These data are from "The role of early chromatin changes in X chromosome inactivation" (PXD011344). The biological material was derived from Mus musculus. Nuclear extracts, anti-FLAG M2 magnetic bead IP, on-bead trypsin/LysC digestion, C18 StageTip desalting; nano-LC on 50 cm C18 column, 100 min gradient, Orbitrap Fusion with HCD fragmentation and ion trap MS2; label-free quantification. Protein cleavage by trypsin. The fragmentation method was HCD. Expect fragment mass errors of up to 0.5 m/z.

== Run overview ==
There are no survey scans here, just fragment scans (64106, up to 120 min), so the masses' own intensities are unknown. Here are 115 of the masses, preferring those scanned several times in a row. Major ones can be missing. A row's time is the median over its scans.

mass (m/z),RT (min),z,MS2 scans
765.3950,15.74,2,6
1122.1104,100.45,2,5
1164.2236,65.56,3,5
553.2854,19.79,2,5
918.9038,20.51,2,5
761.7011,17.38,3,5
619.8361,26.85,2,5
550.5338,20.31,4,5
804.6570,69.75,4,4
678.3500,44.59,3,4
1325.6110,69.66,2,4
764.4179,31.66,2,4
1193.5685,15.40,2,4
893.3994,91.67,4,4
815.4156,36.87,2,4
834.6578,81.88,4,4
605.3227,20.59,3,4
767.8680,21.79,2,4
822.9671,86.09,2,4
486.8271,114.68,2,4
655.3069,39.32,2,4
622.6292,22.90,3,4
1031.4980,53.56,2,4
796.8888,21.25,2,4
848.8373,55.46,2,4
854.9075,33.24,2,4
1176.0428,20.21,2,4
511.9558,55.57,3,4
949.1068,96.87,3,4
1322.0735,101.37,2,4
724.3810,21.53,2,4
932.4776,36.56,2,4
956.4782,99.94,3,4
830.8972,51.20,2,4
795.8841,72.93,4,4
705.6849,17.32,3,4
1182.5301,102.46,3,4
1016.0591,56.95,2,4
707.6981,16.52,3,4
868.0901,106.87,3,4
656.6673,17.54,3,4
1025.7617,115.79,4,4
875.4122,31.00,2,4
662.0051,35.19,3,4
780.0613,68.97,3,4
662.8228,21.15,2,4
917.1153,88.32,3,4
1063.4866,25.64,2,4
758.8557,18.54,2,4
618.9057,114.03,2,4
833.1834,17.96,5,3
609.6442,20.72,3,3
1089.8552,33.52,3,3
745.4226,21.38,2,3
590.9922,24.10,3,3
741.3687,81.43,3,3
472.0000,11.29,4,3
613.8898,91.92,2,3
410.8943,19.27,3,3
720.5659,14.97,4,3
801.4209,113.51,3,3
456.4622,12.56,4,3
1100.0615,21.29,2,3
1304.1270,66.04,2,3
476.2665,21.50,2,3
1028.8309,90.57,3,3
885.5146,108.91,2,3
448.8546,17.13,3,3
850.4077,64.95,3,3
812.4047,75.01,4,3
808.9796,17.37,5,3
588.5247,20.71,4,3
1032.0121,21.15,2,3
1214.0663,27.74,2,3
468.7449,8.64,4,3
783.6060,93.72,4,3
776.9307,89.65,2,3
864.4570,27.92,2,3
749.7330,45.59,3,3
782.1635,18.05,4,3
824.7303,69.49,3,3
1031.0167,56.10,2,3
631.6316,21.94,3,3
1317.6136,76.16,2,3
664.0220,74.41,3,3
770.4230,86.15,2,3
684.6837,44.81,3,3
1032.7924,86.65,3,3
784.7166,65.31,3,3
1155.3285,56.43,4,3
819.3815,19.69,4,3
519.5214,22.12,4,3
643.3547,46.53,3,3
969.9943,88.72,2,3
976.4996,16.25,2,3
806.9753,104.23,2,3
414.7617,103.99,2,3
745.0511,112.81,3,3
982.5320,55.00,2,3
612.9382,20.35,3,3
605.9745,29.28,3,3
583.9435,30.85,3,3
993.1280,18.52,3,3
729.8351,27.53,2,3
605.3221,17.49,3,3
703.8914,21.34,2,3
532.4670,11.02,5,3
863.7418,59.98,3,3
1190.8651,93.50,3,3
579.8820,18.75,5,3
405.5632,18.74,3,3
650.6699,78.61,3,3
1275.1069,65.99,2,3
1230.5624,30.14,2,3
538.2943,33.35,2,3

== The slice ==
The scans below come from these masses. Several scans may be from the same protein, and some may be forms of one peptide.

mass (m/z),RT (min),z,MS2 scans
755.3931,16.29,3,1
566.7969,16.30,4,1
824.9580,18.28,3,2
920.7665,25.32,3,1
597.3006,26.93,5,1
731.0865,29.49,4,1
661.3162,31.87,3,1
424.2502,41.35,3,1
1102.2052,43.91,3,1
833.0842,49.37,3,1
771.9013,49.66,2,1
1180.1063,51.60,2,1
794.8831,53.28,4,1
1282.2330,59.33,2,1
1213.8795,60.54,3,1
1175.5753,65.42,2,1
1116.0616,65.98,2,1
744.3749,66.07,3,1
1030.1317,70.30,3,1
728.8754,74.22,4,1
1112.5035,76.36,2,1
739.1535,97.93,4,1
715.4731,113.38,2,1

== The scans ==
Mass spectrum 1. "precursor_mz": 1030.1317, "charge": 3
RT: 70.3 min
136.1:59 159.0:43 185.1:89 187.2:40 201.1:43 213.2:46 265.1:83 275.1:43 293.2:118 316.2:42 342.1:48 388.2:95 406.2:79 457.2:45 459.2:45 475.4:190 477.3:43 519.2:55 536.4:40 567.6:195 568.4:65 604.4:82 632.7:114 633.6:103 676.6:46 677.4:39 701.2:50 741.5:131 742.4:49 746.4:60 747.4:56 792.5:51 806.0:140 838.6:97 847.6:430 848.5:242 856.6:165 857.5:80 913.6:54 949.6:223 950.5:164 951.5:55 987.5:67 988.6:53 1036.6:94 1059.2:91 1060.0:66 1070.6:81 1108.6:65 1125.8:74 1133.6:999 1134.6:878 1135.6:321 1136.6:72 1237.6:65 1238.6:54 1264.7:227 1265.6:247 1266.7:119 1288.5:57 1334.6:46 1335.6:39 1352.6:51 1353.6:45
Ion assignments:
- 388.2: y3
- 604.4: y5
- 949.6: y8
- 475.4: y8^2+
- 1036.6: y9
- 1133.6: y10
- 567.6: y10^2+
- 1264.7: y11
- 632.7: y11^2+
- 293.2: b2
- 406.2: b3
- 477.3: b4
- 1108.6: b9
- 1237.6: b10
- 1352.6: b11
- 741.5: b12^2+
- 806.0: b13^2+
- 856.6: b14^2+
- 1070.6: b18^2+
- 459.2: b4-18
- 1334.6: b11-18
- 847.6: b14-18^2+
- 265.1: a2
- 136.1: imm. Y
- 950.5: y8 isotope
- 1134.6: y10 isotope
- 1238.6: b10 isotope
- 1353.6: b11 isotope
What it could be:
1) EYLAECRDQEDEETIMPSPTFSELQK (prob. 99%)
Protein: Paternally-expressed gene 3 protein (Peg3, Q3URU2)

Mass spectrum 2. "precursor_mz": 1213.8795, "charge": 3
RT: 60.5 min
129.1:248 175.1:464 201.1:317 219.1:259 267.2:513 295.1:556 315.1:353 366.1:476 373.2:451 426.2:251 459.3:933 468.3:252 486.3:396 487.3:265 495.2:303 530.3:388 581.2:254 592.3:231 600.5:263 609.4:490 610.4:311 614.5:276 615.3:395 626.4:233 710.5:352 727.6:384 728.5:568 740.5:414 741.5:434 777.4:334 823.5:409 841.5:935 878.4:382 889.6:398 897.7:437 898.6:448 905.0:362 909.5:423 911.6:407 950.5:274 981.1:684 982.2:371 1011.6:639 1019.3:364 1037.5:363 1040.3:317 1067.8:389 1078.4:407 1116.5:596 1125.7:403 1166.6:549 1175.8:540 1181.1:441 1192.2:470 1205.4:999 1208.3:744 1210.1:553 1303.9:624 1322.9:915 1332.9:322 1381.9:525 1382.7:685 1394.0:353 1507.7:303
Ion assignments:
- 459.3: y4
- 530.3: y5
- 740.5: y7
- 911.6: y9
- 1125.7: y20^2+
- 1303.9: y23^2+
- 1381.9: y25^2+
- 295.1: b2
- 366.1: b3
- 495.2: b4
- 609.4: b5
- 878.4: b8
- 468.3: b9^2+
- 889.6: b16^2+
- 1394.0: b25^2+
- 129.1: y1-18
- 626.4: y6-17
- 592.3: b5-17
- 267.2: a2
- 581.2: a5
What it could be:
1) YMAENPTAGVVQEEEEDNLEYDSDGNPIAPSKK (prob. 90%)
Protein: ATP-dependent RNA helicase DDX42 (Ddx42, Q810A7)

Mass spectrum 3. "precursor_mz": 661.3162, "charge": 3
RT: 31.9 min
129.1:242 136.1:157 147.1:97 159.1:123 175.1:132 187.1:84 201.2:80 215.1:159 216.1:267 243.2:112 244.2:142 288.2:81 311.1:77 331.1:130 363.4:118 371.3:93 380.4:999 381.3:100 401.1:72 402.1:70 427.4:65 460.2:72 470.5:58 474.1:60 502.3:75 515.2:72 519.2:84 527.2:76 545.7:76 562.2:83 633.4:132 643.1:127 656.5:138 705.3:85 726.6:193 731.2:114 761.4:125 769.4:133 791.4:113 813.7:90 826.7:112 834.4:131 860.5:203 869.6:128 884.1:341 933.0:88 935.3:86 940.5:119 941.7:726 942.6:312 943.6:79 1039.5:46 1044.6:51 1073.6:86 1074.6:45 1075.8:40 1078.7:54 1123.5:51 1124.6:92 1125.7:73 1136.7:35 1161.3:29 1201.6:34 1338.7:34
Ion assignments:
- 147.1: y1
- 519.2: y4
- 761.4: y6
- 860.5: y7
- 1073.6: y9
- 1201.6: y10
- 726.6: y12^2+
- 826.7: y14^2+
- 884.1: y15^2+
- 216.1: b2
- 331.1: b3
- 562.2: b10^2+
- 129.1: y1-18
- 244.2: y2-18
- 502.3: y4-17
- 136.1: imm. Y
- 1074.6: y9 isotope
What it could be:
1) SQDAESYQNVVELKEDK (prob. 99%)
Protein: Paternally-expressed gene 3 protein (Peg3, Q3URU2)

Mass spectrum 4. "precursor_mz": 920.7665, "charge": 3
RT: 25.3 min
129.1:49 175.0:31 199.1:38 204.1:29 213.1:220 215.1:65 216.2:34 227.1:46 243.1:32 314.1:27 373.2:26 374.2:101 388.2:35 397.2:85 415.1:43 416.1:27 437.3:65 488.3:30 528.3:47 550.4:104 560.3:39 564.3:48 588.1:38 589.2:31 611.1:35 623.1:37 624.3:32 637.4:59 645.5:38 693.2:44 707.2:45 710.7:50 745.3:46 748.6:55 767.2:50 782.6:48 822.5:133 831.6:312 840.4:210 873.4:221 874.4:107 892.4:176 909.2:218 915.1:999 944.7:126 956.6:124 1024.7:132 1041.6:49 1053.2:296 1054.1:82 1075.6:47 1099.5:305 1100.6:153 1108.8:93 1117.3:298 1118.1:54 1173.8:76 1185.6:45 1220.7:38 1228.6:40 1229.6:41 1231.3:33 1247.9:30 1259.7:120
Ion assignments:
- 175.0: y1
- 374.2: y4
- 560.3: y6
- 873.4: y9
- 437.3: y9^2+
- 1099.5: y11
- 550.4: y11^2+
- 1228.6: y12
- 1024.7: y19^2+
- 1053.2: y20^2+
- 1117.3: y21^2+
- 1173.8: y22^2+
- 1231.3: y23^2+
- 1259.7: y24^2+
- 840.4: y24^3+
- 243.1: b2
- 415.1: b4
- 528.3: b5
- 645.5: b12^2+
- 831.6: b15^2+
- 944.7: b17^2+
- 1229.6: b23^2+
- 397.2: b4-18
- 1075.6: b10-18
- 822.5: b15-18^2+ or a8
- 915.1: precursor-18^3+
- 874.4: y9 isotope
- 1100.6: y11 isotope
What it could be:
1) ELGDIQGHSRPVNEEPEPSEADAAGR (prob. 99%)
Protein: a variant or close relative of Cytospin-B (Specc1, Q5SXY1)

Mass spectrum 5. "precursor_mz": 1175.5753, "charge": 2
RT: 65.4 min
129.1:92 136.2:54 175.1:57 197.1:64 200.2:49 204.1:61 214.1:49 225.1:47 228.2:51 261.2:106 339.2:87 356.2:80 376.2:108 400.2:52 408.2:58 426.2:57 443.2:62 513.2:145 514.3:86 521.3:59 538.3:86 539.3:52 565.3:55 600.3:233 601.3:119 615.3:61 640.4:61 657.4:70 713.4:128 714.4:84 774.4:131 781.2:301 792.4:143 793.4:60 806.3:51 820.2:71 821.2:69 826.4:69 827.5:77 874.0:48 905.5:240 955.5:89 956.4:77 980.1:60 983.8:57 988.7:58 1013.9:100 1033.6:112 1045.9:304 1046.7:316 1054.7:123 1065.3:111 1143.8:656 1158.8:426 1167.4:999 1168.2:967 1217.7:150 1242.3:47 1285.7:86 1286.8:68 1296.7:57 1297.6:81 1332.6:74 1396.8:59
Ion assignments:
- 261.2: y2
- 376.2: y3
- 513.2: y4
- 600.3: y5
- 713.4: y6
- 826.4: y7
- 955.5: y8
- 1054.7: y9
- 214.1: b2
- 400.2: b3
- 1296.7: b11
- 1045.9: b18^2+
- 129.1: y1-18
- 197.1: b2-17
- 136.2: imm. Y
- 601.3: y5 isotope
What it could be:
1) GRWPGSSLYYEVEILSHDNK (prob. 99%)
Protein: Delta(14)-sterol reductase LBR (Lbr, Q3U9G9)

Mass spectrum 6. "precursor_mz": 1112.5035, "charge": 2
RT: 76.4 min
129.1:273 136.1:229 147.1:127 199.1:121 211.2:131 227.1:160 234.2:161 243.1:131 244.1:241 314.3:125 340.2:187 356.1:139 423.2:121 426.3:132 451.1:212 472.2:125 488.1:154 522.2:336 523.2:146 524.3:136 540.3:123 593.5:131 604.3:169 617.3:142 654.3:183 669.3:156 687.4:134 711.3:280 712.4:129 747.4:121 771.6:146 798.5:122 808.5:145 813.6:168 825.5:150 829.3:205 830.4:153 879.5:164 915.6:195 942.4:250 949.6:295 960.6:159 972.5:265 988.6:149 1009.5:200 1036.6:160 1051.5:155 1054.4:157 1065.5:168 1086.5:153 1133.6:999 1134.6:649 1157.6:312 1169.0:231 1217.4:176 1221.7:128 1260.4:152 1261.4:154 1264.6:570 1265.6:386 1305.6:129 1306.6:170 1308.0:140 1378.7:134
Relative to scan 1, the neutral mass is about 864.38 Da lighter. Recurring here: that scan's y5, y8, y9, y10 and y11. Moved by the same mass: scan 1's b9 to 244.1 (b2 here), b11 to 488.1 (b4 here).
Ion assignments:
- 147.1: y1
- 604.3: y5
- 949.6: y8
- 1036.6: y9
- 1133.6: y10
- 1264.6: y11
- 244.1: b2
- 488.1: b4
- 617.3: b5
- 129.1: y1-18
- 227.1: b2-17
- 356.1: b3-17
- 829.3: b7-18
- 942.4: b8-18
- 1134.6: y10 isotope
- 1265.6: y11 isotope
What it could be:
1) DQEDEETIMPSPTFSELQK (prob. 99%)
Protein: Paternally-expressed gene 3 protein (Peg3, Q3URU2)

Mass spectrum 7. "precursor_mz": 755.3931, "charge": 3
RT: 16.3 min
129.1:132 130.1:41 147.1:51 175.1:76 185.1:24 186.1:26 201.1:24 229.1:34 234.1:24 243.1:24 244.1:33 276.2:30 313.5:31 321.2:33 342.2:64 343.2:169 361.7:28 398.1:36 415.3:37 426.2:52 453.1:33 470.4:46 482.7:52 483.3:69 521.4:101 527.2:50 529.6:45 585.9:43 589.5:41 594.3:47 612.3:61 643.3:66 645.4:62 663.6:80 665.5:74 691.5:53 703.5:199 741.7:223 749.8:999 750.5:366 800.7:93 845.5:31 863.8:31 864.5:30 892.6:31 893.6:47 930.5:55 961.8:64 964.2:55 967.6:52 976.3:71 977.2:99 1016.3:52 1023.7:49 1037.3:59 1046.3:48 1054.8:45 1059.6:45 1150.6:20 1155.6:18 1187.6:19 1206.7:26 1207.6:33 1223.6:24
Ion assignments:
- 147.1: y1
- 234.1: y2
- 321.2: y3
- 521.4: y5
- 665.5: y7
- 930.5: y9
- 1187.6: y11
- 961.8: y17^2+
- 1054.8: y19^2+
- 703.5: y19^3+
- 343.2: b3
- 1206.7: b10
- 800.7: b13^2+
- 1016.3: b18^2+
- 129.1: a1 or y1-18
- 749.8: precursor-18^3+
What it could be:
1) RADHLEELLEQHKGSSLSSK (prob. 99%)
Protein: Centrosomal protein of 131 kDa (Cep131, Q62036)

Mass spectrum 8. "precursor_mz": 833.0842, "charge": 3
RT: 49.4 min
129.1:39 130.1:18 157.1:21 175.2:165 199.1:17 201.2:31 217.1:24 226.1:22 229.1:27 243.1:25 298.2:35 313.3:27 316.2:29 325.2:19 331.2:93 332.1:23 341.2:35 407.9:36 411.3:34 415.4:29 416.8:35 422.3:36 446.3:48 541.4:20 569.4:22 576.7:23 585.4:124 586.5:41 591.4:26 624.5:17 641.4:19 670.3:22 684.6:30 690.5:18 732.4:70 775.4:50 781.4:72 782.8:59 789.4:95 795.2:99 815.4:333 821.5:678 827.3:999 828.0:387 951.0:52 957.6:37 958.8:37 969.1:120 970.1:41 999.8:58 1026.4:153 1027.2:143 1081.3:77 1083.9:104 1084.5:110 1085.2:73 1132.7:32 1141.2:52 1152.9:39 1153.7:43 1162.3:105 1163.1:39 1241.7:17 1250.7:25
Ion assignments:
- 175.2: y1
- 331.2: y2
- 446.3: y3
- 828.0: y13^2+
- 795.2: y20^3+
- 229.1: b2
- 316.2: b3
- 969.1: b17^2+
- 1084.5: b19^2+
- 1162.3: b20^2+
- 298.2: b3-18
- 411.3: b4-18
- 201.2: a2
- 815.4: y6-17 or a8
- 1026.4: b18^2+ or y17-18^2+
- 827.3: precursor-18^3+
What it could be:
1) DLSLPVMSRPHFGLDRDDDRR (prob. 99%)
Protein: Paternally-expressed gene 3 protein (Peg3, Q3URU2)

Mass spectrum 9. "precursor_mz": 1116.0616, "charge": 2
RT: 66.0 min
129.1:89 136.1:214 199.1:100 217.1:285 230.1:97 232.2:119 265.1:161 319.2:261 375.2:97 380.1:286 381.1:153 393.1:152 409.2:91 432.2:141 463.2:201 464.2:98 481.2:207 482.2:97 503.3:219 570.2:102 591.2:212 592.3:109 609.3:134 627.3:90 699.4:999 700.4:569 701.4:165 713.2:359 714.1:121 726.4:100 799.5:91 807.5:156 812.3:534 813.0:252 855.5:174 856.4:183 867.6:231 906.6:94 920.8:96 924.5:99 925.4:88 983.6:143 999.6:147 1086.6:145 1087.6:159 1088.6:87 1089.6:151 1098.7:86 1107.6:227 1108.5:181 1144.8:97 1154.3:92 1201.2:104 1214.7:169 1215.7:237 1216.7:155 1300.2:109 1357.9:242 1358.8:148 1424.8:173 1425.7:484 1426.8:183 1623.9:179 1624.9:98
Ion assignments:
- 232.2: y2
- 319.2: y3
- 432.2: y4
- 503.3: y5
- 699.4: y7
- 855.5: y9
- 983.6: y10
- 1086.6: y11
- 1214.7: y12
- 1424.8: y14
- 713.2: y14^2+
- 812.3: y16^2+
- 217.1: b2
- 380.1: b3
- 481.2: b4
- 609.3: b5
- 807.5: b7
- 199.1: b2-18
- 463.2: b4-18
- 591.2: b5-18
- 136.1: imm. Y
- 700.4: y7 isotope
What it could be:
1) SEYTQPTPIQCQGVPVALSGR (prob. 99%)
Protein: ATP-dependent RNA helicase DDX42 (Ddx42, Q810A7)

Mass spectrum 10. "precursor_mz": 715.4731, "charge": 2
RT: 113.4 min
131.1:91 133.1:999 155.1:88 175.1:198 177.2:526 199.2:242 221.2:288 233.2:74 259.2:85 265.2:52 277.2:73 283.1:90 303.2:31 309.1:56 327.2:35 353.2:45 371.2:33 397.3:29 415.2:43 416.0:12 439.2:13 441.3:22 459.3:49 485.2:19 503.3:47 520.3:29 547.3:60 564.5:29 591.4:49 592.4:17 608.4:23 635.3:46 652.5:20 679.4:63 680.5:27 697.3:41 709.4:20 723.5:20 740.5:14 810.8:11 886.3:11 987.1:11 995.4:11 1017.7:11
Ion assignments: no assignments
What it could be: no peptide assigned

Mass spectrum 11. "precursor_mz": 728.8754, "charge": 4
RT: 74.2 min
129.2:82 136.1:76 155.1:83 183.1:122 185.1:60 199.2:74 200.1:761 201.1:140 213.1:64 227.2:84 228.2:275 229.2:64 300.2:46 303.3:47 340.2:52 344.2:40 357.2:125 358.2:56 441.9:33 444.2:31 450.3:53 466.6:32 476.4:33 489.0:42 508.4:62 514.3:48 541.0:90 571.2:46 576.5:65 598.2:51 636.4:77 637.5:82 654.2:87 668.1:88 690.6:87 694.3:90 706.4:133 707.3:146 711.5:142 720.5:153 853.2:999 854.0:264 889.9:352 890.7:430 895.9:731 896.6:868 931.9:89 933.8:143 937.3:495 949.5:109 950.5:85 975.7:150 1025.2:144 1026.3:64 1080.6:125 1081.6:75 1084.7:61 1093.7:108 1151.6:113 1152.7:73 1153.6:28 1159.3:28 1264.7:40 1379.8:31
Ion assignments:
- 303.3: y2
- 450.3: y3
- 636.4: y4
- 707.3: y5
- 949.5: y7
- 1080.6: y8
- 541.0: y8^2+
- 1151.6: y9
- 576.5: y9^2+
- 1264.7: y10
- 1379.8: y11
- 690.6: y11^2+
- 931.9: y15^2+
- 975.7: y16^2+
- 1025.2: y17^2+
- 1093.7: y18^2+
- 853.2: y22^3+
- 895.9: y23^3+
- 933.8: y24^3+
- 228.2: b2
- 357.2: b3
- 300.2: b6^2+
- 654.2: b12^2+
- 129.2: y1-18
- 1084.7: y18-18^2+
- 340.2: b3-17
- 200.1: a2
- 1081.6: y8 isotope
- 1152.7: y9 isotope
What it could be:
1) NLEGANQHVSKELLDLAMQNAWFRK (prob. 99%)
Protein: ATP-dependent RNA helicase DDX42 (Ddx42, Q810A7)

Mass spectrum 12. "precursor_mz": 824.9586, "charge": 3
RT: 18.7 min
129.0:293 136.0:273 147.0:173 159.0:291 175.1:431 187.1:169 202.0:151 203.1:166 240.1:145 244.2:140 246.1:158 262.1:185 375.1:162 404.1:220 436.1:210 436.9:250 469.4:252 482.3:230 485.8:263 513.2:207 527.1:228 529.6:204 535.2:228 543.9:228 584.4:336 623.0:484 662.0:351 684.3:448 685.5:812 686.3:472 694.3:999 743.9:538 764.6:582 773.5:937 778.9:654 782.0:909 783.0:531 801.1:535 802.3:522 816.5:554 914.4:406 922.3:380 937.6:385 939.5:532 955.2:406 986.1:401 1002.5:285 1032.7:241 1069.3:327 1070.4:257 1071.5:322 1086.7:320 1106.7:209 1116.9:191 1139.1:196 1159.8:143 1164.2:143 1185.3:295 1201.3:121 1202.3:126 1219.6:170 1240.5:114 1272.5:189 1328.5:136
Ion assignments:
- 175.1: y1
- 262.1: y2
- 623.0: y5
- 939.5: y8
- 1185.3: y10
- 1272.5: y11
- 743.9: y13^2+
- 662.0: y17^3+
- 436.1: b6^2+
- 986.1: b7
- 1201.3: b9
- 1106.7: b18^2+
- 375.1: y3-18
- 1069.3: b8-18
- 136.0: imm. Y
What it could be:
1) (+42.01)-M(+15.99)YHHEDDTNSDMNSDDDMSR (prob. 80%)
2) (+42.01)-MYHHEDDTNSDM(+15.99)NSDDDMSR (prob. 15%)
These differ only in where the modification sits.
Protein: Paternally-expressed gene 3 protein (Peg3, Q3URU2)

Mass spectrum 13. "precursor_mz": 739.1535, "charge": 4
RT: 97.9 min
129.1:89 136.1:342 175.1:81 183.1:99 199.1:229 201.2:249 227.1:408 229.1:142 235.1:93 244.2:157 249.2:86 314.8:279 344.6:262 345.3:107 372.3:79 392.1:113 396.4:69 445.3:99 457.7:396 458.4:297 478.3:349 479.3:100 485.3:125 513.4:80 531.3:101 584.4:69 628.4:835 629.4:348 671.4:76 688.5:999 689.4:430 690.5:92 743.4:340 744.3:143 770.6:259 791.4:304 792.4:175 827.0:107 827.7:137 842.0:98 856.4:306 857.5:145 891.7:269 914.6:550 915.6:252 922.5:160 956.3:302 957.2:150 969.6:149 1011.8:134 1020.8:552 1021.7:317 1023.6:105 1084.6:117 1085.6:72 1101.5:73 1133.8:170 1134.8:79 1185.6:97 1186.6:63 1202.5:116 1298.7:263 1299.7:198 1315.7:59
Ion assignments:
- 244.2: y2
- 478.3: y4
- 688.5: y6
- 914.6: y8
- 457.7: y8^2+
- 513.4: b5
- 628.4: b6
- 314.8: b6^2+
- 743.4: b7
- 856.4: b8
- 969.6: b9
- 1084.6: b10
- 1185.6: b11
- 1298.7: b12
- 770.6: b14^2+
- 827.0: b15^2+
- 891.7: b16^2+
- 956.3: b17^2+
- 1020.8: b18^2+
- 1133.8: b20^2+
- 129.1: y1-18
- 227.1: y2-17
- 671.4: y6-17
- 485.3: b9^2+ or a5
- 479.3: y4 isotope
- 629.4: b6 isotope
- 689.4: y6 isotope
- 744.3: b7 isotope
- 857.5: b8 isotope
- 915.6: y8 isotope
- 1085.6: b10 isotope
- 1186.6: b11 isotope
- 1299.7: b12 isotope
What it could be:
1) ARATLDDLLDTLKLLEEEPEPLPHPK (prob. 99%)
Protein: Centrosomal protein of 131 kDa (Cep131, Q62036)

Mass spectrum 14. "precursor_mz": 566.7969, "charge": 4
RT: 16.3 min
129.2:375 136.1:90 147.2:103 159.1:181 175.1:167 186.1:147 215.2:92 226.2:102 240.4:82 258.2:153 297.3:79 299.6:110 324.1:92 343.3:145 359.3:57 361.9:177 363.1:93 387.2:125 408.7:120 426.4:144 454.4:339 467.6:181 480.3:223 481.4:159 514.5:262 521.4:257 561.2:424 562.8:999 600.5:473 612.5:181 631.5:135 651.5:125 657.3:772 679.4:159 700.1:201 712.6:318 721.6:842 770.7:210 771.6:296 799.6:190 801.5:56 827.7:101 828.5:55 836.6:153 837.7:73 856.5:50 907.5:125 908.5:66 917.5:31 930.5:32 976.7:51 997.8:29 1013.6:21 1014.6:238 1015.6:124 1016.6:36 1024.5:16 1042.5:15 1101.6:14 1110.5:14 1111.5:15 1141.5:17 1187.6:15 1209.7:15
The same neutral mass as scan 7, at another charge and at about the same time. The peaks in common include scan 7's b3, y1, y5, y9 and y11.
Ion assignments:
- 147.2: y1
- 521.4: y5
- 930.5: y9
- 1187.6: y11
- 836.6: y15^2+
- 343.3: b3
- 480.3: b4
- 297.3: b5^2+
- 361.9: b6^2+
- 426.4: b7^2+
- 129.2: a1 or y1-18
What it could be:
1) RADHLEELLEQHKGSSLSSK (prob. 99%)
Protein: Centrosomal protein of 131 kDa (Cep131, Q62036)

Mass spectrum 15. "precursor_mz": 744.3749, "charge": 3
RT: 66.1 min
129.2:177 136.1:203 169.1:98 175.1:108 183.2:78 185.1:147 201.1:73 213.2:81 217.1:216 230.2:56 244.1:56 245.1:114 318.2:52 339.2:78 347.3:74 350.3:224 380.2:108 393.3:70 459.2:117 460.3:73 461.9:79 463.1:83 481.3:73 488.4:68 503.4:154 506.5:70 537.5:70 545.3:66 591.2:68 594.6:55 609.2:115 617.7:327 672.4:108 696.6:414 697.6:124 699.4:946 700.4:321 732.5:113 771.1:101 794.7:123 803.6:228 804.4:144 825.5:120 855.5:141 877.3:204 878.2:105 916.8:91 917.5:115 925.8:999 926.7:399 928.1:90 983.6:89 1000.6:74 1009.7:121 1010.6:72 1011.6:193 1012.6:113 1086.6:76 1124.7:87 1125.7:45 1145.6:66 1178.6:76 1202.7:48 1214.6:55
The same neutral mass as scan 9, at another charge and at about the same time. Recurring here: scan 9's b4, b5, y5, y7, y9, y10, y11 and y12.
Ion assignments:
- 175.1: y1
- 503.4: y5
- 699.4: y7
- 350.3: y7^2+
- 855.5: y9
- 983.6: y10
- 1086.6: y11
- 1214.6: y12
- 217.1: b2
- 380.2: b3
- 481.3: b4
- 609.2: b5
- 1145.6: b10
- 917.5: y18-18^2+
- 463.1: b4-18
- 591.2: b5-18
- 136.1: imm. Y
- 700.4: y7 isotope
What it could be:
1) SEYTQPTPIQCQGVPVALSGR (prob. 99%)
Protein: ATP-dependent RNA helicase DDX42 (Ddx42, Q810A7)

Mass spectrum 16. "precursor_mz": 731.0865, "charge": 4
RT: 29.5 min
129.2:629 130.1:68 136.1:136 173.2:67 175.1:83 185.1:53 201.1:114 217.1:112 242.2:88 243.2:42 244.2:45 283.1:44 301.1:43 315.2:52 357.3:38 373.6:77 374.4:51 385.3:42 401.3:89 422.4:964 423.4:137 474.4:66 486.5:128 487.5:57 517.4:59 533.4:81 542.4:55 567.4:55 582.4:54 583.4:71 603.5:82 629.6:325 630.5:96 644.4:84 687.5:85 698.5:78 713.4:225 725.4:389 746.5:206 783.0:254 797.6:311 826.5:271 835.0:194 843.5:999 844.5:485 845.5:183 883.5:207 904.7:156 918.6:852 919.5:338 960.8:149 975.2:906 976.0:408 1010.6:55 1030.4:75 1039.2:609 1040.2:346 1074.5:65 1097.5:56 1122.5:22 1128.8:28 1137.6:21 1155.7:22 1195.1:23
Ion assignments:
- 175.1: y1
- 746.5: y6
- 843.5: y7
- 422.4: y7^2+
- 486.5: y8^2+
- 1155.7: y10
- 401.3: b3
- 201.1: b3^2+
- 603.5: b10^2+
- 725.4: b12^2+
- 783.0: b13^2+
- 826.5: b14^2+
- 918.6: b16^2+
- 975.2: b17^2+
- 1039.2: b18^2+
- 244.2: y2-18
- 1137.6: y10-18
- 129.2: a1
- 844.5: y7 isotope
What it could be:
1) REDSMEDRGEEDDSLAIKPPQQMSR picked at isotope +2 (prob. 99%)
Protein: Cyclin-dependent kinase 11B (Cdk11b, P24788)

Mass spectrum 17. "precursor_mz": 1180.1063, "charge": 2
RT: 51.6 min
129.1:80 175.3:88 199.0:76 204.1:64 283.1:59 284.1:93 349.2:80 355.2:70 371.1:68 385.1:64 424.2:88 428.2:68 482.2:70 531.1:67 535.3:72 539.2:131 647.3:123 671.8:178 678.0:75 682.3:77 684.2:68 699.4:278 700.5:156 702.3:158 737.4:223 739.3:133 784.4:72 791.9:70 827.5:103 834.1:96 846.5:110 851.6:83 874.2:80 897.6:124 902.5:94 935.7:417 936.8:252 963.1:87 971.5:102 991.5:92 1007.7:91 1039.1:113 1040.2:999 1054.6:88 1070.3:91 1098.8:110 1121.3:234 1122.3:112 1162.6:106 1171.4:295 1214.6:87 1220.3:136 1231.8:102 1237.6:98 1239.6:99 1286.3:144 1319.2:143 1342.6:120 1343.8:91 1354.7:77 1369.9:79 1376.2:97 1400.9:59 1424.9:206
Relative to scan 9, the neutral mass is about 128.09 Da heavier. The peaks in common include scan 9's y7, y12 and y14. Moved by the same mass: that scan's b5 to 737.4 (b6 here), b7 to 935.7 (b8 here).
Ion assignments:
- 175.3: y1
- 699.4: y7
- 1214.6: y12
- 1424.9: y14
- 737.4: b6
- 935.7: b8
- 682.3: y7-17
- 199.0: b2-17
- 1171.4: precursor-18^2+
- 700.5: y7 isotope
- 936.8: b8 isotope
What it could be:
1) KSEYTQPTPIQCQGVPVALSGR (prob. 90%)
Protein: ATP-dependent RNA helicase DDX42 (Ddx42, Q810A7)

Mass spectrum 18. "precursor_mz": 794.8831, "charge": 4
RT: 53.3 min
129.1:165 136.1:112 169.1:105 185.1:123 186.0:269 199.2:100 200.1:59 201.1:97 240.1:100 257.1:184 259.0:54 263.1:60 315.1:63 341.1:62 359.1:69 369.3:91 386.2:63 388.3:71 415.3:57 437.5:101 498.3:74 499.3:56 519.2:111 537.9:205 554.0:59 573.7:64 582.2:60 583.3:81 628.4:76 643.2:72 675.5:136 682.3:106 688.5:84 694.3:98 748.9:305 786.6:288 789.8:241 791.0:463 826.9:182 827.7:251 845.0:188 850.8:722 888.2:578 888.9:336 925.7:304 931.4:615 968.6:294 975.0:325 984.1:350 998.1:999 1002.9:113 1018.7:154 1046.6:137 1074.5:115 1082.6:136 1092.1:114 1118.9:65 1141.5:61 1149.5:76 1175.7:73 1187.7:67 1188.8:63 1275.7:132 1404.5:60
Ion assignments:
- 519.2: y4
- 1074.5: y9
- 537.9: y9^2+
- 1018.7: y18^2+
- 1082.6: y19^2+
- 826.9: y22^3+
- 850.8: y23^3+
- 888.2: y24^3+
- 931.4: y25^3+
- 998.1: y27^3+
- 186.0: b2
- 257.1: b3
- 129.1: b3^2+
- 386.2: b4
- 628.4: b6
- 1141.5: b11
- 1149.5: b22^2+
- 169.1: b2-17
- 240.1: b3-17
- 369.3: b4-17
- 682.3: b7-17
What it could be:
1) ANAEELASNLKQEGHNLGLLHGDMDQSER (prob. 90%)
Protein: ATP-dependent RNA helicase DDX42 (Ddx42, Q810A7)

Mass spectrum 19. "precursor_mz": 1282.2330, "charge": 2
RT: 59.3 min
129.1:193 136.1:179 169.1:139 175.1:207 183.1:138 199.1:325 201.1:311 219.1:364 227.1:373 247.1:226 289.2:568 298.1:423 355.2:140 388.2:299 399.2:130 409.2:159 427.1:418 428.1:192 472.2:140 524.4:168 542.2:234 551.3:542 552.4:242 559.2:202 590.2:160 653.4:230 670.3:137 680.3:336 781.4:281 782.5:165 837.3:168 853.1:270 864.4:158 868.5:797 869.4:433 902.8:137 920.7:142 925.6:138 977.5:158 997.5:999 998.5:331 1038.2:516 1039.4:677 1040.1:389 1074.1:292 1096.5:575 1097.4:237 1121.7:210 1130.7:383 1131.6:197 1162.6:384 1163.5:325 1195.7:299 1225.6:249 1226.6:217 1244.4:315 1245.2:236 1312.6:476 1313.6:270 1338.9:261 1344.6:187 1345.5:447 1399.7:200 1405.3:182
Ion assignments: no assignments
What it could be: no confident match

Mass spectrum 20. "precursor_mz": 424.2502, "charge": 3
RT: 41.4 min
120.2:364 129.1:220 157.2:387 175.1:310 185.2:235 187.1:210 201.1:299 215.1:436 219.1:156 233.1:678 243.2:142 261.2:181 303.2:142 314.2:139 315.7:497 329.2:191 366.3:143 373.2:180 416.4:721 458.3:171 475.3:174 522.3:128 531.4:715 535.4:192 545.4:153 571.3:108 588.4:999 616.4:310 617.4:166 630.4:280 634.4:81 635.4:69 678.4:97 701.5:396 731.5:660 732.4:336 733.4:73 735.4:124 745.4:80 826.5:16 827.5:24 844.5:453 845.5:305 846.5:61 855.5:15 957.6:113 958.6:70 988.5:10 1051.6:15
Ion assignments:
- 175.1: y1
- 303.2: y2
- 416.4: y3
- 545.4: y4
- 616.4: y5
- 731.5: y6
- 366.3: y6^2+
- 844.5: y7
- 957.6: y8
- 185.2: b2
- 314.2: b3
- 855.5: b8
- 827.5: y7-17
- 522.3: b5-18
- 157.2: a2 or y1-18
- 617.4: y5 isotope
- 732.4: y6 isotope
- 845.5: y7 isotope
- 958.6: y8 isotope
What it could be:
1) LAEIIDAELKR (prob. 99%)
Protein: Nup62cl protein (Nup62cl, Q497V0)

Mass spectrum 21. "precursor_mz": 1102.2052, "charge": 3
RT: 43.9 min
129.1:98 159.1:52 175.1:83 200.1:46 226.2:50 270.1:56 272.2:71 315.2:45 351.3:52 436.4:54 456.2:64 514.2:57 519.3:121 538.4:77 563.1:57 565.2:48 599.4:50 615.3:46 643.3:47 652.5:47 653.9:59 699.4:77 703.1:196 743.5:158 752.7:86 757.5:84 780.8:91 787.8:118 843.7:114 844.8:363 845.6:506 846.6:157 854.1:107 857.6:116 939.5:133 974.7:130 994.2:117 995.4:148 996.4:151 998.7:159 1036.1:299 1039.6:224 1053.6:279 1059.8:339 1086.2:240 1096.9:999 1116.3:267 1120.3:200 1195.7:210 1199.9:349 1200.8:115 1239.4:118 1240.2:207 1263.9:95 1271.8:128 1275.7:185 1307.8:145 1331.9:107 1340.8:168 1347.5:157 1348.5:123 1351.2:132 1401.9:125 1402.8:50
Ion assignments:
- 175.1: y1
- 519.3: y4
- 1239.4: y22^2+
- 1331.9: y24^2+
- 1036.1: y28^3+
- 200.1: b2
- 514.2: b5
- 643.3: b6
- 699.4: b13^2+
- 974.7: b18^2+
- 1116.3: b21^2+
- 994.2: b19-18^2+
- 615.3: a6
- 844.8: y23-18^3+ or y23-17^3+
- 1059.8: b20^2+ or y29^3+
What it could be:
1) KANAEELASNLKQEGHNLGLLHGDMDQSER (prob. 90%)
Protein: ATP-dependent RNA helicase DDX42 (Ddx42, Q810A7)

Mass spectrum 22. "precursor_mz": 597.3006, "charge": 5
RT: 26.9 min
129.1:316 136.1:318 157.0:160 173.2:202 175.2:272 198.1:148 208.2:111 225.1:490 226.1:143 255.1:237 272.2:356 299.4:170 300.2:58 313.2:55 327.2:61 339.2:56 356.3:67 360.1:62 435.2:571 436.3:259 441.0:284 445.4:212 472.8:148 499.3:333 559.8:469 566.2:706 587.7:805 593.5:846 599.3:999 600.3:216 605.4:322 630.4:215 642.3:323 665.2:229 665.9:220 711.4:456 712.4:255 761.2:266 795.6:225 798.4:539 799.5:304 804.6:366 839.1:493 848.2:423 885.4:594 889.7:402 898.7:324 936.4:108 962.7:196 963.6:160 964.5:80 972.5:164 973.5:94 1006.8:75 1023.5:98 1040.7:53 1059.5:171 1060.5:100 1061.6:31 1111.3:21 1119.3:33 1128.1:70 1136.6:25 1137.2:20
Ion assignments:
- 175.2: y1
- 272.2: y2
- 435.2: y3
- 711.4: y5
- 356.3: y5^2+
- 798.4: y6
- 885.4: y7
- 972.5: y8
- 1059.5: y9
- 225.1: b2
- 339.2: b4
- 761.2: b15^2+
- 804.6: b16^2+
- 848.2: b17^2+
- 898.7: b18^2+
- 599.3: b18^3+
- 962.7: b19^2+
- 642.3: b19^3+
- 1136.6: b23^2+
- 157.0: y1-18
- 1040.7: b21-18^2+
- 255.1: y2-17 or b6^2+
- 136.1: imm. Y
- 712.4: y5 isotope
- 799.5: y6 isotope
- 973.5: y8 isotope
- 1060.5: y9 isotope
What it could be:
1) SHGGLGFSKPRPVAESSTQSSSSIYYPR (prob. 99%)
Protein: Paternally-expressed gene 3 protein (Peg3, Q3URU2)

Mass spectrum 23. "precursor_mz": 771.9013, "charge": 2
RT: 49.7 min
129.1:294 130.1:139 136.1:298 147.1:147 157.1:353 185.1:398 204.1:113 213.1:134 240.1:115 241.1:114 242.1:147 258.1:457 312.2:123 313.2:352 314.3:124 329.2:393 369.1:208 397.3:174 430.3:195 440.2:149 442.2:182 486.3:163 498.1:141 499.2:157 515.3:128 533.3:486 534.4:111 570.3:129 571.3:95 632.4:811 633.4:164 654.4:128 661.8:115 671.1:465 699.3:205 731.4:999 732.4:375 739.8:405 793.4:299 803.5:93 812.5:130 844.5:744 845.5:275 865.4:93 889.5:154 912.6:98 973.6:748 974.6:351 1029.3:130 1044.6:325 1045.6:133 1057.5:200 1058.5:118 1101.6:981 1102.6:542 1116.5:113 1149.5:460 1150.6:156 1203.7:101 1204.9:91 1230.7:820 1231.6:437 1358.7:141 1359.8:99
Ion assignments:
- 329.2: y3
- 430.3: y4
- 533.3: y5
- 632.4: y6
- 731.4: y7
- 844.5: y8
- 973.6: y9
- 1044.6: y10
- 1101.6: y11
- 1230.7: y12
- 1358.7: y13
- 185.1: b2
- 313.2: b3
- 442.2: b4
- 499.2: b5
- 570.3: b6
- 699.3: b7
- 812.5: b8
- 312.2: y3-17
- 515.3: y5-18
- 157.1: a2 or y1-18
- 534.4: y5 isotope
- 633.4: y6 isotope
- 732.4: y7 isotope
- 845.5: y8 isotope
- 974.6: y9 isotope
- 1045.6: y10 isotope
- 1102.6: y11 isotope
- 1231.6: y12 isotope
- 1359.8: y13 isotope
What it could be:
1) ALQEGAEIVVCTPGR (prob. 99%)
Protein: ATP-dependent RNA helicase DDX42 (Ddx42, Q810A7)

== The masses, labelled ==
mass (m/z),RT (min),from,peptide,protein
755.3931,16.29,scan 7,RADHLEELLEQHKGSSLSSK,Cep131
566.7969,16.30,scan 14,RADHLEELLEQHKGSSLSSK,Cep131
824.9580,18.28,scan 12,(+42.01)-M(+15.99)YHHEDDTNSDMNSDDDMSR (site uncertain),Peg3
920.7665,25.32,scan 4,ELGDIQGHSRPVNEEPEPSEADAAGR,a variant or close relative of Specc1
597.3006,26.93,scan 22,SHGGLGFSKPRPVAESSTQSSSSIYYPR,Peg3
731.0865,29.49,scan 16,REDSMEDRGEEDDSLAIKPPQQMSR picked at isotope +2,Cdk11b
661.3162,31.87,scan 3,SQDAESYQNVVELKEDK,Peg3
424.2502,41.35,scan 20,LAEIIDAELKR,Nup62cl
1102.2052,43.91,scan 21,KANAEELASNLKQEGHNLGLLHGDMDQSER,Ddx42
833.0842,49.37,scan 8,DLSLPVMSRPHFGLDRDDDRR,Peg3
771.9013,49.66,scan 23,ALQEGAEIVVCTPGR,Ddx42
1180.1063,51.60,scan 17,KSEYTQPTPIQCQGVPVALSGR,Ddx42
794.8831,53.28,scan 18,ANAEELASNLKQEGHNLGLLHGDMDQSER,Ddx42
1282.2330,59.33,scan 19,unknown,-
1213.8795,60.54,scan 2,YMAENPTAGVVQEEEEDNLEYDSDGNPIAPSKK,Ddx42
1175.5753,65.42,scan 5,GRWPGSSLYYEVEILSHDNK,Lbr
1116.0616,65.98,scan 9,SEYTQPTPIQCQGVPVALSGR,Ddx42
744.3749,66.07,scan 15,SEYTQPTPIQCQGVPVALSGR,Ddx42
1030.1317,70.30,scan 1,EYLAECRDQEDEETIMPSPTFSELQK,Peg3
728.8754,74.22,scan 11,NLEGANQHVSKELLDLAMQNAWFRK,Ddx42
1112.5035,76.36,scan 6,DQEDEETIMPSPTFSELQK,Peg3
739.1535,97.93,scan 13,ARATLDDLLDTLKLLEEEPEPLPHPK,Cep131
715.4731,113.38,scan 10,unknown,-

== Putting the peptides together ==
- Scans 1, 3, 6, 8, 12 and 22: 6 peptides of Paternally-expressed gene 3 protein (Peg3, Q3URU2). These scans cover residues 1-20, 69-89, 97-113, 403-428 and 676-703 of its 1571 residues.
- Scans 2, 9, 11, 15, 17, 18, 21 and 23: 7 peptides of ATP-dependent RNA helicase DDX42 (Ddx42, Q810A7). These scans cover residues 163-195, 270-291, 372-386, 508-537 and 616-640 of its 929 residues.
- Scans 7, 13 and 14: 2 peptides of Centrosomal protein of 131 kDa (Cep131, Q62036). These scans cover residues 438-463 and 1041-1060 of its 1060 residues.